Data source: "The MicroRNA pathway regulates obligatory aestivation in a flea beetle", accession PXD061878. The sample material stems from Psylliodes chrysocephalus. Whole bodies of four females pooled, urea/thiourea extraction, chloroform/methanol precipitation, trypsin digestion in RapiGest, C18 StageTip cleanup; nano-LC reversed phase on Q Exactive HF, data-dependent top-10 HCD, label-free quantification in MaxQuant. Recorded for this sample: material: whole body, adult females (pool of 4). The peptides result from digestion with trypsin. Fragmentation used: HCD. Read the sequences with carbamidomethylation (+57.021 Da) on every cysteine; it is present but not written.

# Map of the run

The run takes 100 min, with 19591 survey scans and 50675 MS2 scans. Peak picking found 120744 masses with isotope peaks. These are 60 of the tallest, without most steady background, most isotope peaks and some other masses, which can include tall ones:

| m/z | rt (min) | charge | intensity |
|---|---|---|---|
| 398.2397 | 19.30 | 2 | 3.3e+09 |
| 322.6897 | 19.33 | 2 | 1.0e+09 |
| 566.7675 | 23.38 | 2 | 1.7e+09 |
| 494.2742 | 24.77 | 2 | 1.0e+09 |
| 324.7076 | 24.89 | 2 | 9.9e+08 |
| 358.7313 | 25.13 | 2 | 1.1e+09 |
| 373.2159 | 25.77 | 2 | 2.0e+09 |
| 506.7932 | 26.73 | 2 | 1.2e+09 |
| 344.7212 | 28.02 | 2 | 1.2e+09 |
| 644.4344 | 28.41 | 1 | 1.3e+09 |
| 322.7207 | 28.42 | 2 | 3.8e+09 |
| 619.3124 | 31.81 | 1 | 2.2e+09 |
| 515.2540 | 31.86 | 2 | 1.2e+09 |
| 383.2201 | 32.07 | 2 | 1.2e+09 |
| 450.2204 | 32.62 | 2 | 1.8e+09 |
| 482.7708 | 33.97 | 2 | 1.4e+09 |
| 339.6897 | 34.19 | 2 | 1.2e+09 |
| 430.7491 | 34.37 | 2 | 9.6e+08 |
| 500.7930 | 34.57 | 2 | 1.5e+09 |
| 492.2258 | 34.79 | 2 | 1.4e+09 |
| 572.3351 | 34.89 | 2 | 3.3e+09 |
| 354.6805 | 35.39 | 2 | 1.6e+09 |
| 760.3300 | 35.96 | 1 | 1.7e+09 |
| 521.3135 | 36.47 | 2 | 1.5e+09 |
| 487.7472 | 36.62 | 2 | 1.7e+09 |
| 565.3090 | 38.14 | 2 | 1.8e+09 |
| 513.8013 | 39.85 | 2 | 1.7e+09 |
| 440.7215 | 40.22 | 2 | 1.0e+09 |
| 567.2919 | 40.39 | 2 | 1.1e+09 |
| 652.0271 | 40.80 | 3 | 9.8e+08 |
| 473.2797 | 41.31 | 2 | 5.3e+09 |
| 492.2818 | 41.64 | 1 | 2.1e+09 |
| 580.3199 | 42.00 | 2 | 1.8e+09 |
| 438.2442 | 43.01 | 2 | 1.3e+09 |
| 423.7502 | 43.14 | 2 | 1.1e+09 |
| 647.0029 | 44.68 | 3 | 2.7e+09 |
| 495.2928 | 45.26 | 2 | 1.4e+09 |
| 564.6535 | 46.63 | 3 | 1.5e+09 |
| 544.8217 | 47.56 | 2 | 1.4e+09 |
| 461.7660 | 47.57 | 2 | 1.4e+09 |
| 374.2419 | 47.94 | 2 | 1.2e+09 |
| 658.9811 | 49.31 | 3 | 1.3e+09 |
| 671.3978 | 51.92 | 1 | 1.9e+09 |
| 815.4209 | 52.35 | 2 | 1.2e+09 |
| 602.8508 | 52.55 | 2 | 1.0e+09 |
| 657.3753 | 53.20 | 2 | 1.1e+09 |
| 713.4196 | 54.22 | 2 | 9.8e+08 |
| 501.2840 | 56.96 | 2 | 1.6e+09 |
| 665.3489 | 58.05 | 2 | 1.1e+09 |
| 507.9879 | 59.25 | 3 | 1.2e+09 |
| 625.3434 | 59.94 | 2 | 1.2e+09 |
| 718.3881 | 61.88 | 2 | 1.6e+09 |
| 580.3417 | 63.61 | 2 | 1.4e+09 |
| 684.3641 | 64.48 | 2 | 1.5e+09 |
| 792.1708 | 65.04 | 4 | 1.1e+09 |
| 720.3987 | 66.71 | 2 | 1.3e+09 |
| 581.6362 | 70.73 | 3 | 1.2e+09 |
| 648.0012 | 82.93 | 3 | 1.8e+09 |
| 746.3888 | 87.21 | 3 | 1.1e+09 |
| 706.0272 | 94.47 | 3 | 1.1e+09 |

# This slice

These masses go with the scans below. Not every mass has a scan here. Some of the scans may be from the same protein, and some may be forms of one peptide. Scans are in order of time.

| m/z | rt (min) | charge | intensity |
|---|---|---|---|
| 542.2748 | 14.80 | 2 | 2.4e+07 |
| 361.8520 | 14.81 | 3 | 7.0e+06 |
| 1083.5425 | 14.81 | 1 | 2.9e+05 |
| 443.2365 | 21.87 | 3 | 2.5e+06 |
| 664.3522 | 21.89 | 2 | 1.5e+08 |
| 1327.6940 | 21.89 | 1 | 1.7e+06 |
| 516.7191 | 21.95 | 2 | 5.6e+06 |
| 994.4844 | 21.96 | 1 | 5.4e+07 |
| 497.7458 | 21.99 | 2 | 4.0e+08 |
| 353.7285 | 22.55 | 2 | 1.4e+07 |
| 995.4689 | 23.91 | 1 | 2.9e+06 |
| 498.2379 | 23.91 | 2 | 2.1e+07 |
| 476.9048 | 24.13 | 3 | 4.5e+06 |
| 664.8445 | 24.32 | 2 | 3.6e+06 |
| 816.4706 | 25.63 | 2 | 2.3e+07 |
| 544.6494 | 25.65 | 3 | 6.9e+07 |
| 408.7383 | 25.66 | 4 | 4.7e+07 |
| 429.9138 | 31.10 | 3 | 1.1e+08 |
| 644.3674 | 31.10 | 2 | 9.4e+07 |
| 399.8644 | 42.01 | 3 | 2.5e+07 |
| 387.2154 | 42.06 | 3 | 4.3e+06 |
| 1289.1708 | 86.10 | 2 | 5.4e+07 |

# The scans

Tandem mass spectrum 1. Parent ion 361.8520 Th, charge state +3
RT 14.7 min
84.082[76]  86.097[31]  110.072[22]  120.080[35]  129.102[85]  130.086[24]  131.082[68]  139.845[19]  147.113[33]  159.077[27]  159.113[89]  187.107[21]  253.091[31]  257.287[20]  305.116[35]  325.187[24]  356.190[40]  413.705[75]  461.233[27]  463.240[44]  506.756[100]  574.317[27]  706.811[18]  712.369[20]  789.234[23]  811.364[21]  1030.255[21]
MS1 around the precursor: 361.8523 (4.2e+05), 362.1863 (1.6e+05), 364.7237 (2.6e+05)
Peptide call: ASVDHLANEK
Probability correct: 99%
Competing matches: -
Ion assignments:
  147.113 y1
  461.233 y4
  574.317 y5
  356.190 y6++
  413.705 y7++
  463.240 y8++
  506.756 y9++
  159.077 b2
  129.102 y1-H2O
  130.086 y1-NH3
  131.082 a2
  159.113 int. SV-CO
  187.107 int. SV
  253.091 int. DH
  84.082 imm(K-NH3)
  86.097 imm(L/I)
  110.072 imm(H)

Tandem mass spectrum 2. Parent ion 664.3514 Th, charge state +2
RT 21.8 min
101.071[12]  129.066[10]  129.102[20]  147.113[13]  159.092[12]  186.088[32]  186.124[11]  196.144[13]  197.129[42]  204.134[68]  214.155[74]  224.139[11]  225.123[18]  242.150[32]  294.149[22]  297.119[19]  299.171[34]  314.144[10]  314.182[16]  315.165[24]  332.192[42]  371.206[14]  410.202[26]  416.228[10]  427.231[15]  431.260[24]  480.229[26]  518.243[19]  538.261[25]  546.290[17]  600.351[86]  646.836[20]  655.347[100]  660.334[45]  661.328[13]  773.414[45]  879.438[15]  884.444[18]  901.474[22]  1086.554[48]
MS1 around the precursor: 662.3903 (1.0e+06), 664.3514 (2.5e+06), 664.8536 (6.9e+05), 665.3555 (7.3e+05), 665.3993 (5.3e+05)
Peptide call: QLGQQLNDVQGK
Probability correct: 99%
Competing matches: -
Ion assignments:
  147.113 y1
  204.134 y2
  332.192 y3
  431.260 y4
  546.290 y5
  660.334 y6
  773.414 y7
  901.474 y8
  1086.554 y10
  242.150 b2
  299.171 b3
  427.231 b4
  129.102 y1-H2O
  186.124 y2-H2O
  314.182 y3-H2O
  315.165 y3-NH3
  884.444 y8-NH3
  224.139 b2-H2O
  225.123 b2-NH3
  410.202 b4-NH3
  538.261 b5-NH3
  879.438 b8-H2O
  101.071 a1
  214.155 a2
  655.347 p-H2O++
  186.088 int. GQ
  314.144 int. GQQ

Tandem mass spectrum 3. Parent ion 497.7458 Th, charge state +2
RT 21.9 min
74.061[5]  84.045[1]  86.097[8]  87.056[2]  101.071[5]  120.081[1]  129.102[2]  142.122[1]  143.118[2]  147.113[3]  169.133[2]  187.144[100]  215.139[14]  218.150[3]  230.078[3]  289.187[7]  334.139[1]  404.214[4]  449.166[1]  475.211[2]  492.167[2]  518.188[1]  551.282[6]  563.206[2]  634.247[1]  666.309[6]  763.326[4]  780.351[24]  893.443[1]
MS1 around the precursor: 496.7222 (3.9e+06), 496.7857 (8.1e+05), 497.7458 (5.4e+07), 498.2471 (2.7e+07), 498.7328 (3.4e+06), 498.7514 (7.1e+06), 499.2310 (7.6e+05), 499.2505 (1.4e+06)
Peptide call: TLNDFDAAK
Probability correct: 99%
Competing matches: -
Ion assignments:
  147.113 y1
  218.150 y2
  289.187 y3
  404.214 y4
  551.282 y5
  666.309 y6
  780.351 y7
  893.443 y8
  215.139 b2
  129.102 y1-H2O
  763.326 y7-NH3
  74.061 a1
  187.144 a2
  230.078 int. ND
  334.139 int. FDA
  449.166 int. DFDA
  86.097 imm(L/I)
  87.056 imm(N)
  120.081 imm(F)

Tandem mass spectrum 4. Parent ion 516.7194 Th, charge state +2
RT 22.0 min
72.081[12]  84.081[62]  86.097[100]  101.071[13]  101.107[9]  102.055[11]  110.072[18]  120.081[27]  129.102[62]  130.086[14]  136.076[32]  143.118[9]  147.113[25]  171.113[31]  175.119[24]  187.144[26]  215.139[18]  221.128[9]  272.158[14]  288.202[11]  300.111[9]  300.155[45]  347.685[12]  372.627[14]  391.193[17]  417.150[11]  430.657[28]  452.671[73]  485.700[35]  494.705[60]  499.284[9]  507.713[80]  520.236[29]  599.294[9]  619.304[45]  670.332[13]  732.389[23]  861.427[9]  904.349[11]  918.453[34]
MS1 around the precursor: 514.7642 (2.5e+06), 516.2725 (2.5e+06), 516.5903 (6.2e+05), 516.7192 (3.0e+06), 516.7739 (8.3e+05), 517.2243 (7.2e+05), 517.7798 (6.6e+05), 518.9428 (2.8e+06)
Peptide call: TLNDFDAAK plus a calcium ion in place of two protons (+37.947 Da), site not determined
Probability correct: 30%
Competing matches: -
Ion assignments:
  147.113 y1
  215.139 b2
  129.102 y1-H2O
  130.086 y1-NH3
  272.158 y3-NH3
  187.144 a2
  507.713 p-H2O++
  84.081 imm(K-NH3)
  86.097 imm(L/I)
  101.107 imm(K)
  120.081 imm(F)

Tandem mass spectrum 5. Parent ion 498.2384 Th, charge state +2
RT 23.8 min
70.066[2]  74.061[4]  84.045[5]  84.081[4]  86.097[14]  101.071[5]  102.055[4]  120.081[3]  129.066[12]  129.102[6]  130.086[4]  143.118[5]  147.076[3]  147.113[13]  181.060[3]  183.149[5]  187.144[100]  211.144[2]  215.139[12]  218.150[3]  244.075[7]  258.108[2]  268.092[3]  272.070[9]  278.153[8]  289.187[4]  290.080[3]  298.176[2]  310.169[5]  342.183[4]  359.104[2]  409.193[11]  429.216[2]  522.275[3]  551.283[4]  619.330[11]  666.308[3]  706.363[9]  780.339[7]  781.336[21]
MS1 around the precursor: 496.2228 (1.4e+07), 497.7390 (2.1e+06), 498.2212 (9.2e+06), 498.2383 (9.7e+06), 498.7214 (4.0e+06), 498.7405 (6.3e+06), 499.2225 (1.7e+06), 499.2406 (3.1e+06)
Relative to scan 3, the neutral mass is about 0.99 Da heavier. Recurring here: scan 3's b2, y1, y2, y3, y5 and y6. Moved by the same mass: scan 3's y7 to 781.336.
Peptide call: TLN[+0.9840]DFDAAK
Probability correct: 99%
Competing matches: -
Ion assignments:
  147.113 y1
  218.150 y2
  289.187 y3
  551.283 y5
  666.308 y6
  781.336 y7
  215.139 b2
  129.102 y1-H2O
  130.086 y1-NH3
  74.061 a1
  187.144 a2
  258.108 int. DAA
  84.081 imm(K-NH3)
  86.097 imm(L/I)
  120.081 imm(F)

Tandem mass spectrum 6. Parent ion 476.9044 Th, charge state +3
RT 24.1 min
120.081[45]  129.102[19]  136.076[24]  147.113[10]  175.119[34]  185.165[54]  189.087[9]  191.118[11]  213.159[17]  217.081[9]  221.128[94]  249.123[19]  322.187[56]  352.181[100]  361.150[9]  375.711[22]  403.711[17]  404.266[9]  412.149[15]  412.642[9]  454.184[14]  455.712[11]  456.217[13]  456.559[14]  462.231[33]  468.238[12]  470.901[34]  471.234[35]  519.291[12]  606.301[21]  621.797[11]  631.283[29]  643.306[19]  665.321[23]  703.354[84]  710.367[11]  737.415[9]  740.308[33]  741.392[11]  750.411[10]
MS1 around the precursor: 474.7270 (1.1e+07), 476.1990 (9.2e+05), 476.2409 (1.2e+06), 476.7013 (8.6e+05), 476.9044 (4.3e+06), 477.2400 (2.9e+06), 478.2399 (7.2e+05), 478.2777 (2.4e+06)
Peptide call: VSLTTQLEDTKR + a calcium ion in place of two protons (+37.947 Da) (site open)
Probability correct: 40%
Competing matches: -
Ion assignments:
  175.119 y1
  404.266 y3
  519.291 y4
  621.797 y10++
  665.321 y11++
  470.901 p-H2O+++
  471.234 p-NH3+++

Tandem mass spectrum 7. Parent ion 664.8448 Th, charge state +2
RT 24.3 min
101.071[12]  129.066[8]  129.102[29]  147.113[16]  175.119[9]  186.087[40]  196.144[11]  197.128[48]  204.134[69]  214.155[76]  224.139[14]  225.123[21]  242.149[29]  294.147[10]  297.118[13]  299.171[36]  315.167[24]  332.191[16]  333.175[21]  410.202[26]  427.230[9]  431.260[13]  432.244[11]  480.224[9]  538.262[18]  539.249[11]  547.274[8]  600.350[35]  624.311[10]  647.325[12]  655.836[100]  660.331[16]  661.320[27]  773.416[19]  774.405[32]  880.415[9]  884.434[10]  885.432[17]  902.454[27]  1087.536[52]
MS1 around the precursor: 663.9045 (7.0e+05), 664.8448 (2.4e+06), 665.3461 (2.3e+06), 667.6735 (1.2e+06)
Relative to scan 2, this peptide measures about 0.99 Da heavier. Shared peaks include scan 2's b2, b3, b4, y1 and y2. Moved by the same mass: that scan's y3 to 333.175, y4 to 432.244, y5 to 547.274, y6 to 661.320, y7 to 774.405.
Peptide call: QLGQQLNDVQ[+0.9840]GK
Probability correct: 50%
Competing matches: QLGQQ[+0.9840]LNDVQGK (30%); QLGQQLN[+0.9840]DVQGK (10%)
These differ only in where the modification sits.
Ion assignments for the first candidate:
  147.113 y1
  204.134 y2
  333.175 y3
  432.244 y4
  547.274 y5
  661.320 y6
  774.405 y7
  902.454 y8
  1087.536 y10
  242.149 b2
  299.171 b3
  427.230 b4
  129.102 y1-H2O
  315.167 y3-H2O
  884.434 y8-H2O
  885.432 y8-NH3
  224.139 b2-H2O
  225.123 b2-NH3
  410.202 b4-NH3
  538.262 b5-NH3
  880.415 b8-NH3
  101.071 a1
  214.155 a2
  655.836 p-H2O++
  186.087 int. GQ

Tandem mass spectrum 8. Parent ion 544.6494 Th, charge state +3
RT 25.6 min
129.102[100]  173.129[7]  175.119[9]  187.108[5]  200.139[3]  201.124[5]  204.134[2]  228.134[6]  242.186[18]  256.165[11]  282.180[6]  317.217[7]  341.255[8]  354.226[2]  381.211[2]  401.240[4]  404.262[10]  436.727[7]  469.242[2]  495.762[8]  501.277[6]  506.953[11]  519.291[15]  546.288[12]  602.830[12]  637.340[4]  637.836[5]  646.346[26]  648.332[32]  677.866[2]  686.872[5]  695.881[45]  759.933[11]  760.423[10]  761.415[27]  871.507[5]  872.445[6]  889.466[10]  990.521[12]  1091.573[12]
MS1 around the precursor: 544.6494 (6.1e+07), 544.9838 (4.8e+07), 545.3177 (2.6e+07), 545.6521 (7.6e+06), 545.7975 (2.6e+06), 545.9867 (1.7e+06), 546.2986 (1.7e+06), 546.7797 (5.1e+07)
Peptide call: IKVSLTTQLEDTKR
Probability correct: 99%
Competing matches: -
Ion assignments:
  175.119 y1
  404.262 y3
  519.291 y4
  648.332 y5
  761.415 y6
  381.211 y6++
  889.466 y7
  990.521 y8
  495.762 y8++
  1091.573 y9
  546.288 y9++
  602.830 y10++
  646.346 y11++
  695.881 y12++
  759.933 y13++
  506.953 y13+++
  242.186 b2
  341.255 b3
  501.277 y4-H2O
  872.445 y7-NH3
  436.727 y7-NH3++
  637.340 y11-H2O++
  637.836 y11-NH3++
  686.872 y12-H2O++
  173.129 int. SL-CO
  187.108 int. VS
  201.124 int. SL
  401.240 int. VSLT

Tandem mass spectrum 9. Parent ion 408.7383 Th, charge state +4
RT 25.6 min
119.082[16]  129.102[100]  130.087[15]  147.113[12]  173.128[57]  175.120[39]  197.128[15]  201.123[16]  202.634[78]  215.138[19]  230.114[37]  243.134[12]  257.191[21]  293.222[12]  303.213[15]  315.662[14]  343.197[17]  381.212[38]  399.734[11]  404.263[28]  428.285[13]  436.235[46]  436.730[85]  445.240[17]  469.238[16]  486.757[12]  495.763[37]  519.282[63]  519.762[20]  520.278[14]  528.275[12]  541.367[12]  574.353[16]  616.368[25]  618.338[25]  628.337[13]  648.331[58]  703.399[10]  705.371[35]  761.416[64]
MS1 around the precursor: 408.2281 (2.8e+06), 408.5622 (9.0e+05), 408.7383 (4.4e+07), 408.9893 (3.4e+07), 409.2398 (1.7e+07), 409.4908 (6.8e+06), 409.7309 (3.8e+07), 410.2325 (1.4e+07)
Same neutral mass as scan 8, in a different charge state and at about the same time. The peaks in common include scan 8's y1, y3, y4, y5, y6, y6++ and y8++.
Peptide call: IKVSLTTQLEDTKR
Probability correct: 99%
Competing matches: -
Ion assignments:
  175.120 y1
  303.213 y2
  404.263 y3
  202.634 y3++
  519.282 y4
  648.331 y5
  761.416 y6
  381.212 y6++
  445.240 y7++
  495.763 y8++
  428.285 b4
  541.367 b5
  315.662 y5-H2O++
  436.235 y7-H2O++
  436.730 y7-NH3++
  486.757 y8-H2O++
  173.128 int. SL-CO
  197.128 int. LT-H2O
  201.123 int. SL
  215.138 int. LT
  230.114 int. TQ
  243.134 int. LE
  343.197 int. TQL

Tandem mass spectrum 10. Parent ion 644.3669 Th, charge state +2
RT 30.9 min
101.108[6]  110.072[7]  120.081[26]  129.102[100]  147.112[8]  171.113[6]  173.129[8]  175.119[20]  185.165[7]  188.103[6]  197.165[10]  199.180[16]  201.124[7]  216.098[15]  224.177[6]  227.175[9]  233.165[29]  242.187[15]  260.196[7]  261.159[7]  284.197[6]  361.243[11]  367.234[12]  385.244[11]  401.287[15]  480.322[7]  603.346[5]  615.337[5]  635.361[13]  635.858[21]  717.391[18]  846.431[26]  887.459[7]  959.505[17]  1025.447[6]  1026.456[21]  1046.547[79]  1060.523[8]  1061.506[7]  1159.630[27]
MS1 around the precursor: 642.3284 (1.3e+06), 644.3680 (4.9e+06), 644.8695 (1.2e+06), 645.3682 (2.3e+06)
Peptide call: KLSIENSDLLR
Probability correct: 99%
Competing matches: -
Ion assignments:
  175.119 y1
  401.287 y3
  603.346 y5
  717.391 y6
  846.431 y7
  1046.547 y9
  1159.630 y10
  242.187 b2
  224.177 b2-H2O
  101.108 a1
  635.361 p-H2O++
  635.858 p-NH3++
  173.129 int. LS-CO
  199.180 int. LL-CO
  201.124 int. LS
  227.175 int. LL

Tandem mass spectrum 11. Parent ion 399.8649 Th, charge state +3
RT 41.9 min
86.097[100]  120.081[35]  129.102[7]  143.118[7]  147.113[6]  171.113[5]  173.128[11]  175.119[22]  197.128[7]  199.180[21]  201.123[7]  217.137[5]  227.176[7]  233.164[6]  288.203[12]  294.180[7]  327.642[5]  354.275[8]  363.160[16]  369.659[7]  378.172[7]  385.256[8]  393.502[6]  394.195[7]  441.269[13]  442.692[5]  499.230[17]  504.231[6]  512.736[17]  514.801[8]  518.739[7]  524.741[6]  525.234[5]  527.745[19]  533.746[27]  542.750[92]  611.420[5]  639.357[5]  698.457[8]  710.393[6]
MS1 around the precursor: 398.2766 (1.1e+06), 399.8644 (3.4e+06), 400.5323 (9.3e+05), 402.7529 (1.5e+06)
Peptide call: LSIENSDLLR with a calcium ion in place of two protons (+37.947 Da); the site is not settled
Probability correct: 90%
Competing matches: -
Ion assignments:
  175.119 y1
  288.203 y2
  442.692 y7++
  499.230 y8++
  542.750 y9++
  201.123 b2
  533.746 y9-H2O++
  173.128 a2
  199.180 int. LL-CO
  227.176 int. LL
  86.097 imm(L/I)

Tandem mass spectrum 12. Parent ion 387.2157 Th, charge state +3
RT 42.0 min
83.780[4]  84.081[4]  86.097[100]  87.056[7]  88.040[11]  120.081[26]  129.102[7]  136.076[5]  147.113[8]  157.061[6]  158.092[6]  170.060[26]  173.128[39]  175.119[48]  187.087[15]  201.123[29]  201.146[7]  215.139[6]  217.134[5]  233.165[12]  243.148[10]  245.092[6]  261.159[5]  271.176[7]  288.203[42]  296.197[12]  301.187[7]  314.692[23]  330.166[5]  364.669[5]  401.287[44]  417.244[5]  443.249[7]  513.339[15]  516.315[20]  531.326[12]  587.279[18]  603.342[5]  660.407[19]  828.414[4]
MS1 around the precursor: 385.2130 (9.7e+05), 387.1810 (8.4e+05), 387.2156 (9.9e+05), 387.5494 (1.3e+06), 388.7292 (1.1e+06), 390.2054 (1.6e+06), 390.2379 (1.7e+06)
Relative to scan 11, this peptide measures about 37.95 Da lighter. Recurring here: scan 11's b2, y1 and y2.
Peptide call: LSIENSDLLR
Probability correct: 99%
Competing matches: -
Ion assignments:
  175.119 y1
  288.203 y2
  401.287 y3
  201.146 y3++
  516.315 y4
  603.342 y5
  201.123 b2
  443.249 b4
  158.092 y1-NH3
  271.176 y2-NH3
  828.414 y7-H2O
  296.197 b3-H2O
  173.128 a2
  330.166 int. SIE
  86.097 imm(L/I)
  87.056 imm(N)
  88.040 imm(D)

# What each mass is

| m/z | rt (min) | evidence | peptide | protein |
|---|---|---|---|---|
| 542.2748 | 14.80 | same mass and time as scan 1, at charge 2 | ASVDHLANEK | Myosin heavy chain, muscle (A0A9P0CBR1) |
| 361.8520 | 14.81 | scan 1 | ASVDHLANEK | Myosin heavy chain, muscle (A0A9P0CBR1) |
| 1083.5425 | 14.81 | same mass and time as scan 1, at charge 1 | ASVDHLANEK | Myosin heavy chain, muscle (A0A9P0CBR1) |
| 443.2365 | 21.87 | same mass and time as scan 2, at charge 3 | QLGQQLNDVQGK | Myosin heavy chain, muscle (A0A9P0CBR1) |
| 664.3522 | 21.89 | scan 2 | QLGQQLNDVQGK | Myosin heavy chain, muscle (A0A9P0CBR1) |
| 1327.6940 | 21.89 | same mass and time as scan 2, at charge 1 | QLGQQLNDVQGK | Myosin heavy chain, muscle (A0A9P0CBR1) |
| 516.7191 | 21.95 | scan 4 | TLNDFDAAK, carrying a calcium ion in place of two protons (+37.947 Da) at an undetermined site (only a guess) | Myosin heavy chain, muscle (A0A9P0CBR1), if the peptide is right |
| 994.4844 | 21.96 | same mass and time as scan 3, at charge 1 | TLNDFDAAK | Myosin heavy chain, muscle (A0A9P0CBR1) |
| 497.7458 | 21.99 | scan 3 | TLNDFDAAK | Myosin heavy chain, muscle (A0A9P0CBR1) |
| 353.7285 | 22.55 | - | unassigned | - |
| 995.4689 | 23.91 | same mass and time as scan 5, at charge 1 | TLN[+0.9840]DFDAAK | Myosin heavy chain, muscle (A0A9P0CBR1) |
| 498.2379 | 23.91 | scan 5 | TLN[+0.9840]DFDAAK | Myosin heavy chain, muscle (A0A9P0CBR1) |
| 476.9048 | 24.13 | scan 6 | VSLTTQLEDTKR, carrying a calcium ion in place of two protons (+37.947 Da) at an undetermined site (only a guess) | Myosin heavy chain, muscle (A0A9P0CBR1), if the peptide is right |
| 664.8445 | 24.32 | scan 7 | QLGQQLNDVQ[+0.9840]GK (site uncertain) | Myosin heavy chain, muscle (A0A9P0CBR1) |
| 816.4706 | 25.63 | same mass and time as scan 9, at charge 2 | IKVSLTTQLEDTKR | Myosin heavy chain, muscle (A0A9P0CBR1) |
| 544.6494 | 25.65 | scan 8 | IKVSLTTQLEDTKR | Myosin heavy chain, muscle (A0A9P0CBR1) |
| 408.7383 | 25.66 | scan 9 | IKVSLTTQLEDTKR | Myosin heavy chain, muscle (A0A9P0CBR1) |
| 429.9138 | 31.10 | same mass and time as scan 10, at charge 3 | KLSIENSDLLR | Myosin heavy chain, muscle (A0A9P0CBR1) |
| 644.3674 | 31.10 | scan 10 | KLSIENSDLLR | Myosin heavy chain, muscle (A0A9P0CBR1) |
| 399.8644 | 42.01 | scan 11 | LSIENSDLLR, carrying a calcium ion in place of two protons (+37.947 Da) at an undetermined site | Myosin heavy chain, muscle (A0A9P0CBR1) |
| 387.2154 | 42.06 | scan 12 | LSIENSDLLR | Myosin heavy chain, muscle (A0A9P0CBR1) |
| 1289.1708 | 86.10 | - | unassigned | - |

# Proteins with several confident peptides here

- Scans 1, 2, 3, 5, 7, 8, 9, 10, 11 and 12: 6 peptides of Myosin heavy chain, muscle (PSYICH_LOCUS1747, A0A9P0CBR1). These scans cover residues 1230-1239, 1248-1259, 1266-1274, 1276-1286 and 1301-1314 of its 1962 residues. Scans 4 and 6 may belong here too.